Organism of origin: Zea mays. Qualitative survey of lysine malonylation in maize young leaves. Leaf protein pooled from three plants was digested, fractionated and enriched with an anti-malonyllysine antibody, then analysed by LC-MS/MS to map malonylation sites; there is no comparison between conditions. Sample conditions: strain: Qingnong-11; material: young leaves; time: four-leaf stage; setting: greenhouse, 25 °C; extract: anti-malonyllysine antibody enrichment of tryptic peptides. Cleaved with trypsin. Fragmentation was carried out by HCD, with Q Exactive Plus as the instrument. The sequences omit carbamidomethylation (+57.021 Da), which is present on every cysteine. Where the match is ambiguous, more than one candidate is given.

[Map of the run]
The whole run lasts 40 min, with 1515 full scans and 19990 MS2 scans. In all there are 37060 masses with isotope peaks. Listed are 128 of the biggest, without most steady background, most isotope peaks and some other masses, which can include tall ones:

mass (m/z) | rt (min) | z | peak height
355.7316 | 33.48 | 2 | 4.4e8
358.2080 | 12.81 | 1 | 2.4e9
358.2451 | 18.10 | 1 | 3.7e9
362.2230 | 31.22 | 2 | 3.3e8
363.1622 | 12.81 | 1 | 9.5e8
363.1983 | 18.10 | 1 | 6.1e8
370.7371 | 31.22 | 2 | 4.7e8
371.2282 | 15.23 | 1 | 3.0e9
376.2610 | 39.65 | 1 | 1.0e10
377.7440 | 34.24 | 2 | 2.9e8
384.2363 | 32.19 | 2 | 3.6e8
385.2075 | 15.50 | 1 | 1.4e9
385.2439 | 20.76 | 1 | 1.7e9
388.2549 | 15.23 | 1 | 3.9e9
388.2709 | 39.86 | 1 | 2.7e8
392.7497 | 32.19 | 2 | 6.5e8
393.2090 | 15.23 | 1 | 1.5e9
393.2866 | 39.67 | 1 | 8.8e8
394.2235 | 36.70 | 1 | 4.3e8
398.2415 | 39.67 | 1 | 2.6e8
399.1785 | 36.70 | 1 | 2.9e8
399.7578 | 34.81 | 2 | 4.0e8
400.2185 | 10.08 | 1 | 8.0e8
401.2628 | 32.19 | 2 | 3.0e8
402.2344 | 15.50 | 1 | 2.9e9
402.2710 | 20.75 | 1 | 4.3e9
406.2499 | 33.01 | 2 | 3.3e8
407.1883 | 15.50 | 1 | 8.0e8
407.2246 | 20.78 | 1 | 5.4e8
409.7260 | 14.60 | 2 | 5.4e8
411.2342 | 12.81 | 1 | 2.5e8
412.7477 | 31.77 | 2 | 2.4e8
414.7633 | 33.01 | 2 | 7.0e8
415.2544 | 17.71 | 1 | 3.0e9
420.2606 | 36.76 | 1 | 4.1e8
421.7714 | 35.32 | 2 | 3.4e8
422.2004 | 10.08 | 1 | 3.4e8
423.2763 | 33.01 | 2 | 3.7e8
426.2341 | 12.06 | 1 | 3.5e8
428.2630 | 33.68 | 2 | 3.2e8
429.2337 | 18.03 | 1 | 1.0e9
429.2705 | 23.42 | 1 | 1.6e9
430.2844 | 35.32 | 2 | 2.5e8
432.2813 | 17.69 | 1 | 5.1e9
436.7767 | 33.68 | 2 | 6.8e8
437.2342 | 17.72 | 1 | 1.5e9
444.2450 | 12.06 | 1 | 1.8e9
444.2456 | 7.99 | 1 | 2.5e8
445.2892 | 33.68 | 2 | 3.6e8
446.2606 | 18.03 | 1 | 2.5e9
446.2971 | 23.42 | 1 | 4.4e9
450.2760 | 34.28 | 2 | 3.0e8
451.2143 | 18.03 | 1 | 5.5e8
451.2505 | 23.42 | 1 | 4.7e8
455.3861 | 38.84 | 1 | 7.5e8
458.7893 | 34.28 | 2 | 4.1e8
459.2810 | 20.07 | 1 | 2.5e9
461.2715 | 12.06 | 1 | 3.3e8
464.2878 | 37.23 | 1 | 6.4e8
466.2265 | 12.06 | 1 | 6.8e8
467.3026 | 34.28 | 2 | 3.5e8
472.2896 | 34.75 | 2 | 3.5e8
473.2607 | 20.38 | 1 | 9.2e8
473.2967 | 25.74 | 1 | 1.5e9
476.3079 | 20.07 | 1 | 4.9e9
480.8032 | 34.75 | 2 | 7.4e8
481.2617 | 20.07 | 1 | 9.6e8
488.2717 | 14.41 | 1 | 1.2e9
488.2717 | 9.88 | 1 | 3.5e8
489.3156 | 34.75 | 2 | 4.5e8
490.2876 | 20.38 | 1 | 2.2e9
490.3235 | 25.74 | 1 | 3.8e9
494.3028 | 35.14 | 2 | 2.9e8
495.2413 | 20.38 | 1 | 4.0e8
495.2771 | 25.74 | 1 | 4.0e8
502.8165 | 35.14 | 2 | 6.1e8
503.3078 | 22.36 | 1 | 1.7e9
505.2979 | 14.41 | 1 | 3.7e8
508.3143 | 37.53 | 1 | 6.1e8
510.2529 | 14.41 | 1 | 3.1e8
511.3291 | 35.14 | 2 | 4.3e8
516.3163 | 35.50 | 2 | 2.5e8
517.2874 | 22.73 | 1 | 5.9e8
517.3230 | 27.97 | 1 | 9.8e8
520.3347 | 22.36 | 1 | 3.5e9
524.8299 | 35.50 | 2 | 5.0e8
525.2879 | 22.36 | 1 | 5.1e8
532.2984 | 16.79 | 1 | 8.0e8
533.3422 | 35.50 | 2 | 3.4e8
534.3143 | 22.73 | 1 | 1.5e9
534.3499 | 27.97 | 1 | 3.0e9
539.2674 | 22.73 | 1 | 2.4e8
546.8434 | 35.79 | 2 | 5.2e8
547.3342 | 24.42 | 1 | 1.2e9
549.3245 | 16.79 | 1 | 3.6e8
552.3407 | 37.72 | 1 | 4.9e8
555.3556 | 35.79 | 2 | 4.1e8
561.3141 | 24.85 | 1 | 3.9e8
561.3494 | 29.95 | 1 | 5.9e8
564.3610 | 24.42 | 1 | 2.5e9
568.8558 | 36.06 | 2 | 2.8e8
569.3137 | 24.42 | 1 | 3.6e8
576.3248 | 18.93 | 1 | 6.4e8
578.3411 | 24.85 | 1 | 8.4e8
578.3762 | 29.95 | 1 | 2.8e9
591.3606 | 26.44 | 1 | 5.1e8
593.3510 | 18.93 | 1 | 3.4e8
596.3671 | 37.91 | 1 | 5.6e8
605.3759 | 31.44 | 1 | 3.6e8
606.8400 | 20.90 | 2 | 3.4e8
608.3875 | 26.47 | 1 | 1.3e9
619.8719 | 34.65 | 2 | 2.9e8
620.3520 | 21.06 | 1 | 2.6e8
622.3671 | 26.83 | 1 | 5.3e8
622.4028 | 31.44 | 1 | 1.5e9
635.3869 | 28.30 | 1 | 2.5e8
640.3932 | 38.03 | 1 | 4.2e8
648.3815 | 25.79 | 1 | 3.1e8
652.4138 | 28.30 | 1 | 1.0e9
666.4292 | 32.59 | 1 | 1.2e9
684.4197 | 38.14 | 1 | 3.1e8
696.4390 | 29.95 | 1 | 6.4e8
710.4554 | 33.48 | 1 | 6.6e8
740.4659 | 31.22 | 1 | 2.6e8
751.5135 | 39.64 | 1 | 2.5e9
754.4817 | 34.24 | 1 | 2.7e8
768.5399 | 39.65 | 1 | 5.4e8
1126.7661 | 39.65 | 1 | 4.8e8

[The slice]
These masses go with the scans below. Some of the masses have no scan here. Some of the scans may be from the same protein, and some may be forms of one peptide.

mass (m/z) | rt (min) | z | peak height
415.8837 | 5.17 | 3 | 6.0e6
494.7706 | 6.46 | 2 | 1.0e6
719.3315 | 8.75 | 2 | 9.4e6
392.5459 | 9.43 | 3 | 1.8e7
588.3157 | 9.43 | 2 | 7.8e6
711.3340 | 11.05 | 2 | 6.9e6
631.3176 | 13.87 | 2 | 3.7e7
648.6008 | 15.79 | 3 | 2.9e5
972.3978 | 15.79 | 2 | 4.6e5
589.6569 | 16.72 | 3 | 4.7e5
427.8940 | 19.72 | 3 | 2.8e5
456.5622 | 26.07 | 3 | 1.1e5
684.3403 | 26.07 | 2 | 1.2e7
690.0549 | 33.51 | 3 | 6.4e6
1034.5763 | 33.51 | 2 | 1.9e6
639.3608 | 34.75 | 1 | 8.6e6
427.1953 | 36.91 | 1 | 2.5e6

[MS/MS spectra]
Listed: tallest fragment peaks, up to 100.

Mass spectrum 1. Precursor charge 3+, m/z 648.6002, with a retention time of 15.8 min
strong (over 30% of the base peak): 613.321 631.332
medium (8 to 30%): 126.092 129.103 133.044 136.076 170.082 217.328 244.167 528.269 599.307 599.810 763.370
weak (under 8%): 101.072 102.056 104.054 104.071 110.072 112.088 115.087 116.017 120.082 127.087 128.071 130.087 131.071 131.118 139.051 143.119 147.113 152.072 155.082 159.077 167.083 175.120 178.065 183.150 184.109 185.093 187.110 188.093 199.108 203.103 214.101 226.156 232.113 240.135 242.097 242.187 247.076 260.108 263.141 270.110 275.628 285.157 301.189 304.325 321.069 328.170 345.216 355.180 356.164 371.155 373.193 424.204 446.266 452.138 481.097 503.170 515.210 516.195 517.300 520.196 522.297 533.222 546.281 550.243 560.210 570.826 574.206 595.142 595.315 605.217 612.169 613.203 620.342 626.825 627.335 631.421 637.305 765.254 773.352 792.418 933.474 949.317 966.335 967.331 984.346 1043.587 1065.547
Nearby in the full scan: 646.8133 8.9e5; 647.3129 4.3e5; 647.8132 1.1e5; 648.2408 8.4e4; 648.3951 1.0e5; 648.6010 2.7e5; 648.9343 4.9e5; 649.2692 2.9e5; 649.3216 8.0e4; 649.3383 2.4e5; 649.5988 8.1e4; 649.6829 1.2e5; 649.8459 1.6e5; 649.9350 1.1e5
Proposed peptides:
* QMICCCNK[Malonyl]MDATTPK, 0.99
From: Elongation factor 1-alpha (EF1A, Q41803)
Fragment assignments: 147.11 (y1), 244.17 (y2), 345.22 (y3), 446.27 (y4), 517.30 (y5), 763.37 (y7), 260.11 (b2), 373.19 (b3), 533.22 (b4), 967.33 (b7), 129.10 (y1-H2O), 130.09 (y1-NH3), 226.16 (y2-H2O), 242.10 (b2-H2O), 355.18 (b3-H2O), 356.16 (b3-NH3), 515.21 (b4-H2O), 516.20 (b4-NH3), 949.32 (b7-H2O), 101.07 (a1), 232.11 (a2), 104.05 (immonium M), 133.04 (immonium C(cam))

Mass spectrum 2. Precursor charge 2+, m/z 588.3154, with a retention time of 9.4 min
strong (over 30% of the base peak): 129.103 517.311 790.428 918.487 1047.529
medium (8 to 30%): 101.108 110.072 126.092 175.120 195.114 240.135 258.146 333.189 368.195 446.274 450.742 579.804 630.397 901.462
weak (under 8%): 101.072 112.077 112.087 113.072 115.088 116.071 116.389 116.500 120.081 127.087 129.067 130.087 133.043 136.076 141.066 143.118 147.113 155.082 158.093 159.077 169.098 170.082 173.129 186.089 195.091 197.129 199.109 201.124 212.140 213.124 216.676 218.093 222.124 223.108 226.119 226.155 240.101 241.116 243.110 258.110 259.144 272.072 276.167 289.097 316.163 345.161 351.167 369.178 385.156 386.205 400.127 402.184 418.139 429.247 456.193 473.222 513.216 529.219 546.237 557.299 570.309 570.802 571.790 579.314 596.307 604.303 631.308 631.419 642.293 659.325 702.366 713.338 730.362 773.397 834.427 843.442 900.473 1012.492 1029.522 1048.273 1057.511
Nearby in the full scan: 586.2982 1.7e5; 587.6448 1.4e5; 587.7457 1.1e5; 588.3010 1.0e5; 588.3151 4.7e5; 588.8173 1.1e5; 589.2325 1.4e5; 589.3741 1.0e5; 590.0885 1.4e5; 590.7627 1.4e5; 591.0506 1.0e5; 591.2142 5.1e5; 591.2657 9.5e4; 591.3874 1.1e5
Proposed peptides:
* KEQCLALGTR, 0.99
From: Photosystem I reaction center subunit II, chloroplastic (ZEAMMB73_Zm00001d013039, A0A1D6GF65)
Fragment assignments: 175.12 (y1), 276.17 (y2), 333.19 (y3), 446.27 (y4), 517.31 (y5), 630.40 (y6), 790.43 (y7), 918.49 (y8), 1047.53 (y9), 258.15 (b2), 386.21 (b3), 546.24 (b4), 659.33 (b5), 730.36 (b6), 843.44 (b7), 900.47 (b8), 158.09 (y1-NH3), 259.14 (y2-NH3), 316.16 (y3-NH3), 429.25 (y4-NH3), 773.40 (y7-NH3), 901.46 (y8-NH3), 1029.52 (y9-H2O), 240.14 (b2-H2O), 241.12 (b2-NH3), 368.20 (b3-H2O), 369.18 (b3-NH3), 642.29 (b5-NH3), 713.34 (b6-NH3), 101.11 (a1), 702.37 (a6), 579.31 (parent-H2O++), 579.80 (parent-NH3++), 141.07 (internal GT-H2O), 159.08 (internal GT), 240.10 (internal EQ-H2O), 258.11 (internal EQ), 289.10 (internal QC), 345.16 (internal CLA), 400.13 (internal EQC-H2O), 402.18 (internal QCL), 418.14 (internal EQC), 473.22 (internal QCLA), 101.07 (immonium Q), 112.09 (immonium R-NH3), 133.04 (immonium C(cam))

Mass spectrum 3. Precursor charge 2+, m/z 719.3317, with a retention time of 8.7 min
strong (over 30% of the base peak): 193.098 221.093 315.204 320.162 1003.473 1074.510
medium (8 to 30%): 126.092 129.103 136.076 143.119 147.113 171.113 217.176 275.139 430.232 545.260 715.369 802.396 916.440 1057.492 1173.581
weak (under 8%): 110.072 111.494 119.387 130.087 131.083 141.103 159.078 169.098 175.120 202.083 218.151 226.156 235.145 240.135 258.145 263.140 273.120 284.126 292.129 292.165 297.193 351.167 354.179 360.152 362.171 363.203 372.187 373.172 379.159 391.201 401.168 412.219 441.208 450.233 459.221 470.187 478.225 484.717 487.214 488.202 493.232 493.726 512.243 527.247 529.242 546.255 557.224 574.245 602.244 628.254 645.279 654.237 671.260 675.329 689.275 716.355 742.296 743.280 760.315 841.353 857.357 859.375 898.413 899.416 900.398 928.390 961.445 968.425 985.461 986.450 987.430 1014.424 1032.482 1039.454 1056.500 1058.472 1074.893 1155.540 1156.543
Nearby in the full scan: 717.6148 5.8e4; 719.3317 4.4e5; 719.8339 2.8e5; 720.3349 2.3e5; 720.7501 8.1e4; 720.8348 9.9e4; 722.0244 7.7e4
Proposed peptides:
* GYVASNSK[Malonyl]DDPAK, 0.99
From: a variant or close relative of Elongation factor 1-alpha (EF1A, Q41803)
Fragment assignments: 147.11 (y1), 218.15 (y2), 315.20 (y3), 430.23 (y4), 545.26 (y5), 221.09 (b2), 320.16 (b3), 391.20 (b4), 129.10 (y1-H2O), 130.09 (y1-NH3), 297.19 (y3-H2O), 412.22 (y4-H2O), 527.25 (y5-H2O), 602.24 (b11-NH3++), 193.10 (a2), 292.17 (a3), 363.20 (a4), 131.08 (internal AS-CO), 141.10 (internal PA-CO), 143.12 (internal VA-CO), 159.08 (internal AS), 169.10 (internal PA), 171.11 (internal VA), 202.08 (internal SN), 235.15 (internal YV-CO), 240.14 (internal VAS-H2O), 258.15 (internal VAS), 263.14 (internal YV), 273.12 (internal ASN), 284.13 (internal DPA), 360.15 (internal ASNS), 372.19 (internal VASN), 136.08 (immonium Y), 546.26 (y5 iso1)

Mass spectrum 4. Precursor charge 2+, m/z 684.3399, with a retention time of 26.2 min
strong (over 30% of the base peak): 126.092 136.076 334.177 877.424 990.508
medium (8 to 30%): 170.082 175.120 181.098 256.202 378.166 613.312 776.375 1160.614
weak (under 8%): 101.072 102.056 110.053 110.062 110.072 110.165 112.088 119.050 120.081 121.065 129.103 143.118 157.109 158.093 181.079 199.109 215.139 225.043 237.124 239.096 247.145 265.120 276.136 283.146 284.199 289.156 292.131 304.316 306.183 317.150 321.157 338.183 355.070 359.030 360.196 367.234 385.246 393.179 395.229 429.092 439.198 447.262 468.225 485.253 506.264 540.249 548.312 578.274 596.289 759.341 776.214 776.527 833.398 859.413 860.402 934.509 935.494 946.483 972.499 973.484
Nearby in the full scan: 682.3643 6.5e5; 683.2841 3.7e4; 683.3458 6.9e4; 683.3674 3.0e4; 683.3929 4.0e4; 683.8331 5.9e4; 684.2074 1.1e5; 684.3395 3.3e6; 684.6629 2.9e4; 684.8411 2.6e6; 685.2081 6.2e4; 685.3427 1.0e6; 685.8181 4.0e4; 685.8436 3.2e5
Proposed peptides:
* YK[Malonyl]ITYQFYR, 0.99
From: Photosystem I reaction center subunit II, chloroplastic (ZEAMMB73_Zm00001d013039, A0A1D6GF65)
Fragment assignments: 175.12 (y1), 338.18 (y2), 485.25 (y3), 613.31 (y4), 776.38 (y5), 877.42 (y6), 990.51 (y7), 378.17 (b2), 157.11 (y1-H2O), 158.09 (y1-NH3), 321.16 (y2-NH3), 468.23 (y3-NH3), 596.29 (y4-NH3), 859.41 (y6-H2O), 860.40 (y6-NH3), 972.50 (y7-H2O), 973.48 (y7-NH3), 215.14 (internal IT), 237.12 (internal TY-CO), 265.12 (internal TY), 276.14 (internal QF), 292.13 (internal YQ), 393.18 (internal TYQ), 439.20 (internal YQF), 506.26 (internal ITYQ), 540.25 (internal TYQF), 101.07 (immonium Q), 112.09 (immonium R-NH3), 120.08 (immonium F), 136.08 (immonium Y)

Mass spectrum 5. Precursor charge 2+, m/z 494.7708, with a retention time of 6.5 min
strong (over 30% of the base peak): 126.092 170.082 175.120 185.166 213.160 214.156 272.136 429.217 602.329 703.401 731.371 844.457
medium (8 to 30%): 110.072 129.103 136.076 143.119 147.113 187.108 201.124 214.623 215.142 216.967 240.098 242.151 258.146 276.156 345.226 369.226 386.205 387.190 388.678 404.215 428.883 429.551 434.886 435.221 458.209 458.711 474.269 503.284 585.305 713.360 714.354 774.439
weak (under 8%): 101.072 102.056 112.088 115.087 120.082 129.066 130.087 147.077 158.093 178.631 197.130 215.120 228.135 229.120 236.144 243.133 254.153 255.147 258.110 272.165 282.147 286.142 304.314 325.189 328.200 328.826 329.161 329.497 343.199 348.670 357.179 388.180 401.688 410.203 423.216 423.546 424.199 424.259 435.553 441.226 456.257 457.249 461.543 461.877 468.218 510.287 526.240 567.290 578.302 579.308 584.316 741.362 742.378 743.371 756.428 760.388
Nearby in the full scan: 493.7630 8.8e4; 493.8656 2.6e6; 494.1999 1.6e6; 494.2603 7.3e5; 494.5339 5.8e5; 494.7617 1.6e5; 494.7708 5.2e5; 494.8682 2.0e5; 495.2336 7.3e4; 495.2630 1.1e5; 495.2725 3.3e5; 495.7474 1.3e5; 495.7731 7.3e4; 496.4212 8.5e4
Proposed peptides:
* K[Malonyl]ATVVQEK, 0.99
From: Polyadenylate-binding protein RBP45 (RBP45_1, A0A3L6F038)
Fragment assignments: 147.11 (y1), 276.16 (y2), 404.22 (y3), 503.28 (y4), 703.40 (y6), 774.44 (y7), 286.14 (b2), 387.19 (b3), 129.10 (y1-H2O), 130.09 (y1-NH3), 386.21 (y3-H2O), 343.20 (y6-H2O++), 756.43 (y7-H2O), 187.11 (a1), 258.15 (a2), 101.07 (immonium Q), 102.06 (immonium E)

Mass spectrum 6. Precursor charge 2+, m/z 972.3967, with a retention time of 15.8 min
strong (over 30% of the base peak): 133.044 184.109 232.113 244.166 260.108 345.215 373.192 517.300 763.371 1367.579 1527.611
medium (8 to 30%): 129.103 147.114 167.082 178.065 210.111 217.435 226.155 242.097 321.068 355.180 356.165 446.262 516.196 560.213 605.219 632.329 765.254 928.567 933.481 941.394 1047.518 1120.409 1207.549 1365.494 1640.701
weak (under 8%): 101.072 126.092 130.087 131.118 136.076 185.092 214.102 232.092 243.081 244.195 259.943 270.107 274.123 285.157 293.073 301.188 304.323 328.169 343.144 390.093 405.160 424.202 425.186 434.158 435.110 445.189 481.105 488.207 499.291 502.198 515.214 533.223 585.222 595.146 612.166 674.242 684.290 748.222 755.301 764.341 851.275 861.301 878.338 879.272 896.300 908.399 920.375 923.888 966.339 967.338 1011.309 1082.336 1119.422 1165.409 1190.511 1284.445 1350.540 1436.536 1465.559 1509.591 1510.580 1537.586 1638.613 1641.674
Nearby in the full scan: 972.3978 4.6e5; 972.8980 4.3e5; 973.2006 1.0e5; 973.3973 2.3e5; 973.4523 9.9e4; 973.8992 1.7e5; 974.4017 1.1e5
The same neutral mass as scan 1, at another charge and at about the same time. Shared peaks include scan 1's b4, b7, y1, y2, y3, y4, y5 and y7.
Proposed peptides:
* QMICCCNK[Malonyl]MDATTPK, 0.99
From: Elongation factor 1-alpha (EF1A, Q41803)
Fragment assignments: 147.11 (y1), 244.17 (y2), 345.22 (y3), 446.26 (y4), 517.30 (y5), 632.33 (y6), 763.37 (y7), 260.11 (b2), 373.19 (b3), 533.22 (b4), 967.34 (b7), 129.10 (y1-H2O), 130.09 (y1-NH3), 226.16 (y2-H2O), 499.29 (y5-H2O), 242.10 (b2-H2O), 243.08 (b2-NH3), 355.18 (b3-H2O), 356.17 (b3-NH3), 515.21 (b4-H2O), 516.20 (b4-NH3), 101.07 (a1), 232.11 (a2), 274.12 (internal IC), 293.07 (internal CC-CO), 321.07 (internal CC), 405.16 (internal MIC), 434.16 (internal ICC), 435.11 (internal CCN), 481.11 (internal CCC), 595.15 (internal CCCN), 133.04 (immonium C(cam))

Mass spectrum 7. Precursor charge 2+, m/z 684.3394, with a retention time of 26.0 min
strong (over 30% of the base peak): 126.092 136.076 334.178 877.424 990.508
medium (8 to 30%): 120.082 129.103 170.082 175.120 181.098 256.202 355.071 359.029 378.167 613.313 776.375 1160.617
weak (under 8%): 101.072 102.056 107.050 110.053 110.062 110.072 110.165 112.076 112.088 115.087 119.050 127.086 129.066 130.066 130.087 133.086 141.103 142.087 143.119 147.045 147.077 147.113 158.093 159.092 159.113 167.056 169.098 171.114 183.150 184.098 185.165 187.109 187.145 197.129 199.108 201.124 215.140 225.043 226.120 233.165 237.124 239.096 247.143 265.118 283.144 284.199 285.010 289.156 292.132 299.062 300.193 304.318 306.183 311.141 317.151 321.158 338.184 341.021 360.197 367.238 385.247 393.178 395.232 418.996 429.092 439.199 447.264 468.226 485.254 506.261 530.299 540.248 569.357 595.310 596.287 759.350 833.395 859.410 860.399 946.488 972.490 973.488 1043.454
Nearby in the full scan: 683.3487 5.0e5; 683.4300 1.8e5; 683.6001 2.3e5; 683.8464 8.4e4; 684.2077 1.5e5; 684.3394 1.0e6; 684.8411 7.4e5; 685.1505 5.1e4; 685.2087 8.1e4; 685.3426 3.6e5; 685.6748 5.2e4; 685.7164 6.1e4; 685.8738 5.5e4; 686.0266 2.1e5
The same precursor as scan 4 and at about the same time. Recurring here: that scan's b2, y1, y2, y3, y4, y5, y6 and y7.
Proposed peptides:
* YK[Malonyl]ITYQFYR, 0.99
From: Photosystem I reaction center subunit II, chloroplastic (ZEAMMB73_Zm00001d013039, A0A1D6GF65)
Fragment assignments: 175.12 (y1), 338.18 (y2), 485.25 (y3), 613.31 (y4), 776.38 (y5), 877.42 (y6), 990.51 (y7), 378.17 (b2), 158.09 (y1-NH3), 321.16 (y2-NH3), 468.23 (y3-NH3), 595.31 (y4-H2O), 596.29 (y4-NH3), 759.35 (y5-NH3), 859.41 (y6-H2O), 860.40 (y6-NH3), 972.49 (y7-H2O), 973.49 (y7-NH3), 187.15 (internal IT-CO), 197.13 (internal IT-H2O), 215.14 (internal IT), 237.12 (internal TY-CO), 265.12 (internal TY), 283.14 (internal FY-CO), 292.13 (internal YQ), 311.14 (internal FY), 393.18 (internal TYQ), 439.20 (internal YQF), 506.26 (internal ITYQ), 540.25 (internal TYQF), 101.07 (immonium Q), 112.09 (immonium R-NH3), 120.08 (immonium F), 136.08 (immonium Y)

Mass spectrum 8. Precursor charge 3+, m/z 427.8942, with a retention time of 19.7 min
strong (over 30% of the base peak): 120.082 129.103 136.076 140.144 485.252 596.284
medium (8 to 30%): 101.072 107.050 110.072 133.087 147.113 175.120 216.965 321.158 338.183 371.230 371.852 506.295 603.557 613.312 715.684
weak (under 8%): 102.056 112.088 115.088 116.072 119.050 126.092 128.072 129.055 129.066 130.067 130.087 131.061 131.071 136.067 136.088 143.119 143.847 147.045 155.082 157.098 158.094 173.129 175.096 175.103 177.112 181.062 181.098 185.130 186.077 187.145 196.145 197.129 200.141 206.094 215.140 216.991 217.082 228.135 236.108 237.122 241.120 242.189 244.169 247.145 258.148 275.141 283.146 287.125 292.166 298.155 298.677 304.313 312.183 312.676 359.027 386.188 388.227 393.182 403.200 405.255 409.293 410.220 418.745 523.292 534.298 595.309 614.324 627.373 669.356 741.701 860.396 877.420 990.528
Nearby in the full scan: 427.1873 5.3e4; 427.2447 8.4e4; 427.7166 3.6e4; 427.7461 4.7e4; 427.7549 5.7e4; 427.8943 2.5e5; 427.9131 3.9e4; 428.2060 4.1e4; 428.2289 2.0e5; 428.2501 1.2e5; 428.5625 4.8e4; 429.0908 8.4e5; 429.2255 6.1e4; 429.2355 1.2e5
Compared with scan 7, the neutral mass is about 86.00 Da lighter. The peaks in common include scan 7's y1, y2, y3, y4 and y6. Moved by the same mass: that scan's b2 to 292.17.
Proposed peptides:
* YKITYQFYR, 0.99
From: Photosystem I reaction center subunit II, chloroplastic (ZEAMMB73_Zm00001d013039, A0A1D6GF65)
Fragment assignments: 175.12 (y1), 338.18 (y2), 485.25 (y3), 613.31 (y4), 877.42 (y6), 292.17 (b2), 405.26 (b3), 506.30 (b4), 669.36 (b5), 158.09 (y1-NH3), 321.16 (y2-NH3), 595.31 (y4-H2O), 596.28 (y4-NH3), 860.40 (y6-NH3), 275.14 (b2-NH3), 388.23 (b3-NH3), 187.15 (internal IT-CO), 197.13 (internal IT-H2O), 215.14 (internal IT), 242.19 (internal KI), 393.18 (internal TYQ), 101.07 (immonium Q), 112.09 (immonium R-NH3), 120.08 (immonium F), 136.08 (immonium Y), 614.32 (y4 iso1)

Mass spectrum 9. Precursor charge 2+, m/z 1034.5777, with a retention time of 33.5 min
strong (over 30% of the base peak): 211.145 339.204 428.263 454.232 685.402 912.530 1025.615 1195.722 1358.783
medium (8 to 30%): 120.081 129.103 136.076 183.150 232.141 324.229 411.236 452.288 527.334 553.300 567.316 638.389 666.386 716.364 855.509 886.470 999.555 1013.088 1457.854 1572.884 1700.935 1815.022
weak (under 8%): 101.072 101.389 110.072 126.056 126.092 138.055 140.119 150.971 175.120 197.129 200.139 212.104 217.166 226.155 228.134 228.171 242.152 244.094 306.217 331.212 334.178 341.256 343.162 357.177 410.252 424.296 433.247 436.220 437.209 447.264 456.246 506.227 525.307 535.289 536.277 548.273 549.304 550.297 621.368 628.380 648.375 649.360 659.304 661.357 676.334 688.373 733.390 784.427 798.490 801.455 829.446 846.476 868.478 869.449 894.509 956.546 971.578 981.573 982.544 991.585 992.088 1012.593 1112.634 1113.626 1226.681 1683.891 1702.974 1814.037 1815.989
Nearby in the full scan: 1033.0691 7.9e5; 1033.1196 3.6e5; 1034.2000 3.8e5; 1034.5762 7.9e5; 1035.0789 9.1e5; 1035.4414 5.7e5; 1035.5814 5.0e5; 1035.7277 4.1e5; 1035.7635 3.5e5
Proposed peptides:
* LPLQDVYK[Malonyl]IGGIGTVPVGR, 0.99
From: Elongation factor 1-alpha (EF1A, Q41803)
Fragment assignments: 175.12 (y1), 232.14 (y2), 331.21 (y3), 428.26 (y4), 527.33 (y5), 628.38 (y6), 685.40 (y7), 798.49 (y8), 855.51 (y9), 912.53 (y10), 1025.62 (y11), 211.15 (b2), 324.23 (b3), 452.29 (b4), 567.32 (b5), 666.39 (b6), 829.45 (b7), 410.25 (y4-H2O), 411.24 (y4-NH3), 306.22 (b3-H2O), 549.30 (b5-H2O), 648.38 (b6-H2O), 649.36 (b6-NH3), 183.15 (a2), 424.30 (a4), 638.39 (a6), 801.46 (a7), 197.13 (internal VP), 228.13 (internal IGG), 242.15 (internal LQ), 244.09 (internal QD), 339.20 (internal PLQ), 343.16 (internal QDV), 357.18 (internal LQD), 454.23 (internal PLQD), 456.25 (internal LQDV), 506.23 (internal QDVY), 548.27 (internal YK[Malonyl]IG), 553.30 (internal PLQDV), 716.36 (internal PLQDVY), 101.07 (immonium Q), 136.08 (immonium Y)

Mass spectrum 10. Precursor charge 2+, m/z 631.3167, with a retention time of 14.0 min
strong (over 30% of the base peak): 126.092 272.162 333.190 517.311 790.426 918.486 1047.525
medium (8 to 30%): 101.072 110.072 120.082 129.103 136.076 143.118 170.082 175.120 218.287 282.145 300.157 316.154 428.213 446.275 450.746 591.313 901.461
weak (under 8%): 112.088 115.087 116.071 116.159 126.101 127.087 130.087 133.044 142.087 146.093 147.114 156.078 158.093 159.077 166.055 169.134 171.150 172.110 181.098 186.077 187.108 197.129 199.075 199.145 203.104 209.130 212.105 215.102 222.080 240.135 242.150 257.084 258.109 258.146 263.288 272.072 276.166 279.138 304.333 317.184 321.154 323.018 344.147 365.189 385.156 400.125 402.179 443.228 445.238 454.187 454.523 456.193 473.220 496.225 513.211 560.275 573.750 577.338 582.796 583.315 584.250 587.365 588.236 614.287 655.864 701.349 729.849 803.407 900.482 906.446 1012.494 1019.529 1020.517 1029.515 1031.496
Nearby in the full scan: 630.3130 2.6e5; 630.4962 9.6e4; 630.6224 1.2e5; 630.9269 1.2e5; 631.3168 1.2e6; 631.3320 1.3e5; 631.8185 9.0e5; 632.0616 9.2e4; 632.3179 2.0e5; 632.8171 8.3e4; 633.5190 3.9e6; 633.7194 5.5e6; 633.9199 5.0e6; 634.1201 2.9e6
Compared with scan 2, this peptide measures about 86.00 Da heavier. The peaks in common include that scan's y1, y2, y3, y4, y5, y7, y8 and y9. Moved by the same mass: that scan's b2 to 344.15.
Proposed peptides:
* K[Malonyl]EQCLALGTR, 0.99
From: Photosystem I reaction center subunit II, chloroplastic (ZEAMMB73_Zm00001d013039, A0A1D6GF65)
Fragment assignments: 175.12 (y1), 276.17 (y2), 333.19 (y3), 446.28 (y4), 517.31 (y5), 790.43 (y7), 918.49 (y8), 1047.53 (y9), 344.15 (b2), 158.09 (y1-NH3), 900.48 (y8-H2O), 901.46 (y8-NH3), 450.75 (y8-H2O++), 1029.52 (y9-H2O), 187.11 (a1), 316.15 (a2), 242.15 (internal ALG), 272.16 (internal LGT), 402.18 (internal QCL), 473.22 (internal QCLA), 101.07 (immonium Q), 112.09 (immonium R-NH3), 133.04 (immonium C(cam))

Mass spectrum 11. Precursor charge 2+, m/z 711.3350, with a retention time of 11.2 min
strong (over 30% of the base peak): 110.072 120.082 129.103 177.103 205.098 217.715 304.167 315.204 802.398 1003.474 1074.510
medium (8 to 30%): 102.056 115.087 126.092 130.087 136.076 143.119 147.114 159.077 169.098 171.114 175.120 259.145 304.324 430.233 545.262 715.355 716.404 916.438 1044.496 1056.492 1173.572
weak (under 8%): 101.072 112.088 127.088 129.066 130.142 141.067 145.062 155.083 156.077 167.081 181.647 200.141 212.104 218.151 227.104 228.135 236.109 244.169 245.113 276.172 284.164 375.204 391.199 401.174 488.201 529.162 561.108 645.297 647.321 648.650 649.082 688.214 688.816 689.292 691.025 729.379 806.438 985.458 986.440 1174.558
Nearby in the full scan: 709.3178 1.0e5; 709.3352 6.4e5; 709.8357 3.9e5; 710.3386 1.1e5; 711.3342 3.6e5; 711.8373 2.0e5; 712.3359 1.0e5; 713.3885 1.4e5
Proposed peptides:
* GFVASNSK[Malonyl]DDPAK, 0.99
From: a variant or close relative of Elongation factor 1-alpha (EF1A, Q41803)
Fragment assignments: 147.11 (y1), 218.15 (y2), 315.20 (y3), 430.23 (y4), 545.26 (y5), 205.10 (b2), 304.17 (b3), 375.20 (b4), 129.10 (y1-H2O), 130.09 (y1-NH3), 200.14 (y2-H2O), 645.30 (b7-H2O), 177.10 (a2), 276.17 (a3), 120.08 (immonium F)

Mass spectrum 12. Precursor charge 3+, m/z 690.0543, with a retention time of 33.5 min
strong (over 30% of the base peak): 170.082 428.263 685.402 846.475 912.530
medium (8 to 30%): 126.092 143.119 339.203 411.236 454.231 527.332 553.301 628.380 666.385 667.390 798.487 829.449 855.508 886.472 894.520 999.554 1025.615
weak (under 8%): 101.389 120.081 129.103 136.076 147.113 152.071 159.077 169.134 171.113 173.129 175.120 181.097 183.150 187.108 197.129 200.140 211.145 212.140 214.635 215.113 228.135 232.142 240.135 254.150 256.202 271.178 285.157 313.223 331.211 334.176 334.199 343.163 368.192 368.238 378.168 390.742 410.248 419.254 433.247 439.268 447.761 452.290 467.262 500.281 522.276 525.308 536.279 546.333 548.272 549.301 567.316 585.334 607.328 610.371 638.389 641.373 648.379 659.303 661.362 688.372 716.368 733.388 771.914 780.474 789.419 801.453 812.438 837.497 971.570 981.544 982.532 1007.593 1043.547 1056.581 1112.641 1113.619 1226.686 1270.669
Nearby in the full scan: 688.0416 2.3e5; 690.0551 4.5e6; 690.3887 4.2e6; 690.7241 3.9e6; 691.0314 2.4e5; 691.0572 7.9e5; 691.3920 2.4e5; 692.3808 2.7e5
The same neutral mass as scan 9, at another charge and at about the same time. Recurring here: that scan's y4, y5, y6, y7, y8, y9, y10 and y11.
Proposed peptides:
* LPLQDVYK[Malonyl]IGGIGTVPVGR, 0.99
From: Elongation factor 1-alpha (EF1A, Q41803)
Fragment assignments: 175.12 (y1), 232.14 (y2), 331.21 (y3), 428.26 (y4), 214.64 (y4++), 527.33 (y5), 628.38 (y6), 685.40 (y7), 798.49 (y8), 855.51 (y9), 912.53 (y10), 1025.62 (y11), 211.15 (b2), 452.29 (b4), 567.32 (b5), 666.39 (b6), 829.45 (b7), 1043.55 (b8), 522.28 (b8++), 607.33 (b10++), 1270.67 (b11), 215.11 (y2-NH3), 410.25 (y4-H2O), 411.24 (y4-NH3), 610.37 (y6-H2O), 667.39 (y7-H2O), 334.20 (y7-H2O++), 780.47 (y8-H2O), 390.74 (y8-H2O++), 837.50 (y9-H2O), 419.25 (y9-H2O++), 894.52 (y10-H2O), 447.76 (y10-H2O++), 549.30 (b5-H2O), 648.38 (b6-H2O), 183.15 (a2), 638.39 (a6), 801.45 (a7), 143.12 (internal IG-CO), 159.08 (internal GT), 169.13 (internal VP-CO), 171.11 (internal IG), 197.13 (internal VP), 228.14 (internal IGG), 254.15 (internal PVG), 285.16 (internal GGIG), 339.20 (internal PLQ), 343.16 (internal QDV), 378.17 (internal YK[Malonyl]), 454.23 (internal PLQD), 548.27 (internal YK[Malonyl]IG), 553.30 (internal PLQDV), 716.37 (internal PLQDVY), 136.08 (immonium Y)

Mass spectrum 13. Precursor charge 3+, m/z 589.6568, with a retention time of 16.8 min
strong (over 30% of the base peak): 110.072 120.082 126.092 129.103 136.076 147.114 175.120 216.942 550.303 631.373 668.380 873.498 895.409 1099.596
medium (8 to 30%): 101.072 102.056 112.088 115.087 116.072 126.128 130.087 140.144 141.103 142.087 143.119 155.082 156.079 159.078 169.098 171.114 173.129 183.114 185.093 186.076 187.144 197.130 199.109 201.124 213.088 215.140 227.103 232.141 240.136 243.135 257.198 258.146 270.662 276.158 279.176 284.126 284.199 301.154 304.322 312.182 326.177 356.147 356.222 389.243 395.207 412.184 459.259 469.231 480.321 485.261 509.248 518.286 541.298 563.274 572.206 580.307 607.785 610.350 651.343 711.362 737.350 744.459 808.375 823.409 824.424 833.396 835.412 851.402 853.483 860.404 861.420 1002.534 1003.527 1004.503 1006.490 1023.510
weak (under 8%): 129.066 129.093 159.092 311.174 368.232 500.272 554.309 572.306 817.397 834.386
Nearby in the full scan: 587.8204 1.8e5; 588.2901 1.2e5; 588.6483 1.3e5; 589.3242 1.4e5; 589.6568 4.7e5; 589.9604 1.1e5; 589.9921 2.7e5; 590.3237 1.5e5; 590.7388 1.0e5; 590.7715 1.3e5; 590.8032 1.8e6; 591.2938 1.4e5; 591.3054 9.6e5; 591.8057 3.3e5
Proposed peptides:
* KKPDAQPEEIIEIEK, 0.99
From: Small ribosomal subunit protein bS20c (B6UG52)
Fragment assignments: 147.11 (y1), 276.16 (y2), 389.24 (y3), 518.29 (y4), 631.37 (y5), 744.46 (y6), 873.50 (y7), 1002.53 (y8), 1099.60 (y9), 550.30 (y9++), 257.20 (b2), 129.10 (b2++), 270.66 (b5++), 668.38 (b6), 1023.51 (b9), 130.09 (y1-NH3), 258.15 (y2-H2O), 500.27 (y4-H2O), 541.30 (y9-H2O++), 651.34 (b6-NH3), 326.18 (b6-NH3++), 1006.49 (b9-NH3), 284.13 (internal PDA), 356.15 (internal PEE), 356.22 (internal EII), 412.18 (internal PDAQ), 469.23 (internal PEEI), 485.26 (internal EEII), 711.36 (internal PEEIIE), 101.07 (immonium Q), 102.06 (immonium E)

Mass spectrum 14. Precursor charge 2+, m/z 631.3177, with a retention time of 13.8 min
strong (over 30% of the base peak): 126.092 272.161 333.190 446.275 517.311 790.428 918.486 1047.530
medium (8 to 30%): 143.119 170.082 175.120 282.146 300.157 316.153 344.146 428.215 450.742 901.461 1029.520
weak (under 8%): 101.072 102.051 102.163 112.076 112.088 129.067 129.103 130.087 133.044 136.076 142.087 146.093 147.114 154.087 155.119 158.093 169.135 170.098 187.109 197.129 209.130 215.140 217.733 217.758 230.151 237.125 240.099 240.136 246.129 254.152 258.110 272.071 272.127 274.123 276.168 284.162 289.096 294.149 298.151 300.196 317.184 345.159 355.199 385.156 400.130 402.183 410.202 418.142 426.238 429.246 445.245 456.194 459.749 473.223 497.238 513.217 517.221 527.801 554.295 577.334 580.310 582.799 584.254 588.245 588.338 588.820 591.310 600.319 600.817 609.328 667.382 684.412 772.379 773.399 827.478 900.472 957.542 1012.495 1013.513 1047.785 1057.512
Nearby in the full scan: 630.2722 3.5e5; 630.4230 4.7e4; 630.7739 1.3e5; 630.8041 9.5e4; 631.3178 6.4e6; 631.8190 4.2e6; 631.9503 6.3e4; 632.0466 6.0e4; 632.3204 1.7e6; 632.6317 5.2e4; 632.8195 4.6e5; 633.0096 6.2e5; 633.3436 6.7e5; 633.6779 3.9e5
Same precursor as scan 10 and at about the same time. The peaks in common include that scan's y1, y2, y3, y4, y5, y7, y8 and y9.
Proposed peptides:
* K[Malonyl]EQCLALGTR, 0.99
From: Photosystem I reaction center subunit II, chloroplastic (ZEAMMB73_Zm00001d013039, A0A1D6GF65)
Fragment assignments: 175.12 (y1), 276.17 (y2), 333.19 (y3), 446.28 (y4), 517.31 (y5), 790.43 (y7), 918.49 (y8), 459.75 (y8++), 1047.53 (y9), 344.15 (b2), 158.09 (y1-NH3), 429.25 (y4-NH3), 773.40 (y7-NH3), 900.47 (y8-H2O), 901.46 (y8-NH3), 450.74 (y8-H2O++), 1029.52 (y9-H2O), 187.11 (a1), 316.15 (a2), 240.10 (internal EQ-H2O), 246.13 (internal CL-CO), 254.15 (internal LGT-H2O), 258.11 (internal EQ), 272.16 (internal LGT), 274.12 (internal CL), 289.10 (internal QC), 345.16 (internal CLA), 400.13 (internal EQC-H2O), 402.18 (internal QCL), 418.14 (internal EQC), 473.22 (internal QCLA), 101.07 (immonium Q), 112.09 (immonium R-NH3), 133.04 (immonium C(cam))

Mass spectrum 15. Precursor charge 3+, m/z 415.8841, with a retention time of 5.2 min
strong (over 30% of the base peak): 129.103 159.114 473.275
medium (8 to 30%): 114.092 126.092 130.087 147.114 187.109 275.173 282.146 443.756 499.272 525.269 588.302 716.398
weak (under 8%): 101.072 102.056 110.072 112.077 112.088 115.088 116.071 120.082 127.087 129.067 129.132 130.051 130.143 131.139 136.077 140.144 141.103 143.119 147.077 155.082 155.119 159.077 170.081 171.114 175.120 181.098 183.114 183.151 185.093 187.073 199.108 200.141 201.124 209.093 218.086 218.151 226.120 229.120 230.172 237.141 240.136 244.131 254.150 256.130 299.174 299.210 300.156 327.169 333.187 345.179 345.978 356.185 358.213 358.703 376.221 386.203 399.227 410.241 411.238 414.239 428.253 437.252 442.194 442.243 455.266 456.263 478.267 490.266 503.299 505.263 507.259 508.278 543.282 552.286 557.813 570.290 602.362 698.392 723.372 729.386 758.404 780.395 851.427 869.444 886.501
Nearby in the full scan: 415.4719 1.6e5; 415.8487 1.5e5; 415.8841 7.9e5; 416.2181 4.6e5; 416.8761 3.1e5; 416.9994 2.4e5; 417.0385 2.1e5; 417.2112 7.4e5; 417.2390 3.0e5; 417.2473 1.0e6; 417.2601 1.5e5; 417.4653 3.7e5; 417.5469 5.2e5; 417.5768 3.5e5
Proposed peptides:
* SVEK[Malonyl]KDPTGAK, 0.98
From: Elongation factor 1-alpha (EF1A, Q41803)
Fragment assignments: 147.11 (y1), 218.15 (y2), 275.17 (y3), 376.22 (y4), 473.28 (y5), 237.14 (y5++), 588.30 (y6), 716.40 (y7), 358.70 (y7++), 187.11 (b2), 129.10 (y1-H2O), 130.09 (y1-NH3), 200.14 (y2-H2O), 201.12 (y2-NH3), 358.21 (y4-H2O), 455.27 (y5-H2O), 570.29 (y6-H2O), 698.39 (y7-H2O), 159.11 (a2), 101.07 (internal GA-CO), 129.07 (internal GA), 159.08 (internal TG), 171.11 (internal PT-CO), 181.10 (internal PT-H2O), 199.11 (internal PT), 229.12 (internal VE), 244.13 (internal KD), 256.13 (internal PTG), 327.17 (internal PTGA), 102.06 (immonium E), 456.26 (y5-H2O iso1)

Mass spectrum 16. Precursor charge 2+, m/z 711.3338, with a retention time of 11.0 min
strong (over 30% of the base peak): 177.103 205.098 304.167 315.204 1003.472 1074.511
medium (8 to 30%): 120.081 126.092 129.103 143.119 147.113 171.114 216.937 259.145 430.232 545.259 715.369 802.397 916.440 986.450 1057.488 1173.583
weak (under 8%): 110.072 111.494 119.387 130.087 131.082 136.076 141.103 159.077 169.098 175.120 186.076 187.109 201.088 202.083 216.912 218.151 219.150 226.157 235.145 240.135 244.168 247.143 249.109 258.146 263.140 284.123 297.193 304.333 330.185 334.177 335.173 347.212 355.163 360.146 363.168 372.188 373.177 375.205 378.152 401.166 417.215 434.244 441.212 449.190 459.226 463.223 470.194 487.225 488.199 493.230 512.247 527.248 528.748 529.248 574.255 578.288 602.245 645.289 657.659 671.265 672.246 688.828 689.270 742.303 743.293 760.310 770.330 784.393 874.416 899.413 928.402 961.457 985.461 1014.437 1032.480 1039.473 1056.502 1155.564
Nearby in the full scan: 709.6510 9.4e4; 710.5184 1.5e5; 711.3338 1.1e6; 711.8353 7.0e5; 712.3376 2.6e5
The same precursor as scan 11 and at about the same time. Recurring here: that scan's b2, b3, b4, y1, y2, y3, y4 and y5.
Proposed peptides:
* GFVASNSK[Malonyl]DDPAK, 0.99
From: a variant or close relative of Elongation factor 1-alpha (EF1A, Q41803)
Fragment assignments: 147.11 (y1), 218.15 (y2), 315.20 (y3), 430.23 (y4), 545.26 (y5), 205.10 (b2), 304.17 (b3), 375.21 (b4), 129.10 (y1-H2O), 130.09 (y1-NH3), 297.19 (y3-H2O), 527.25 (y5-H2O), 177.10 (a2), 347.21 (a4), 131.08 (internal AS-CO), 141.10 (internal PA-CO), 143.12 (internal VA-CO), 159.08 (internal AS), 169.10 (internal PA), 171.11 (internal VA), 202.08 (internal SN), 219.15 (internal FV-CO), 240.14 (internal VAS-H2O), 247.14 (internal FV), 258.15 (internal VAS), 284.12 (internal DPA), 372.19 (internal VASN), 120.08 (immonium F)

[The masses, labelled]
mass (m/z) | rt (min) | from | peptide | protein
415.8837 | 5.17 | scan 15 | SVEK[Malonyl]KDPTGAK | EF1A
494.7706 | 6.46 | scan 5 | K[Malonyl]ATVVQEK | Polyadenylate-binding protein RBP45 (A0A3L6F038)
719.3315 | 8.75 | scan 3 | GYVASNSK[Malonyl]DDPAK | a variant or close relative of EF1A
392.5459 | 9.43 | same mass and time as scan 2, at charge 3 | KEQCLALGTR | Photosystem I reaction center subunit II, chloroplastic (A0A1D6GF65)
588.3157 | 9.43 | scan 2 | KEQCLALGTR | Photosystem I reaction center subunit II, chloroplastic (A0A1D6GF65)
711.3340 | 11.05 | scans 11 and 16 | GFVASNSK[Malonyl]DDPAK | a variant or close relative of EF1A
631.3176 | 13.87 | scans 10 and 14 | K[Malonyl]EQCLALGTR | Photosystem I reaction center subunit II, chloroplastic (A0A1D6GF65)
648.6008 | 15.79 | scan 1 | QMICCCNK[Malonyl]MDATTPK | EF1A
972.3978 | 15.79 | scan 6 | QMICCCNK[Malonyl]MDATTPK | EF1A
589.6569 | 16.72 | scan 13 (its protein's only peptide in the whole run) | KKPDAQPEEIIEIEK | Small ribosomal subunit protein bS20c (B6UG52) (rests on one peptide)
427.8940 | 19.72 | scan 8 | YKITYQFYR | Photosystem I reaction center subunit II, chloroplastic (A0A1D6GF65)
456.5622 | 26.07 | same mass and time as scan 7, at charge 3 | YK[Malonyl]ITYQFYR | Photosystem I reaction center subunit II, chloroplastic (A0A1D6GF65)
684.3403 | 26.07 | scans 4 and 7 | YK[Malonyl]ITYQFYR | Photosystem I reaction center subunit II, chloroplastic (A0A1D6GF65)
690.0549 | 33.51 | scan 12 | LPLQDVYK[Malonyl]IGGIGTVPVGR | EF1A
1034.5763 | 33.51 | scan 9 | LPLQDVYK[Malonyl]IGGIGTVPVGR | EF1A
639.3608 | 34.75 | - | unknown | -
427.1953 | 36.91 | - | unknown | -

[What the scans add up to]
- Scans 1, 3, 6, 9, 11, 12, 15 and 16: 5 peptides of Elongation factor 1-alpha (EF1A, Q41803) or of its close relatives.
- Scans 2, 4, 7, 8, 10 and 14: 2 peptides of Photosystem I reaction center subunit II, chloroplastic (ZEAMMB73_Zm00001d013039, A0A1D6GF65). These scans cover residues 161-170 and 175-183 of its 236 residues.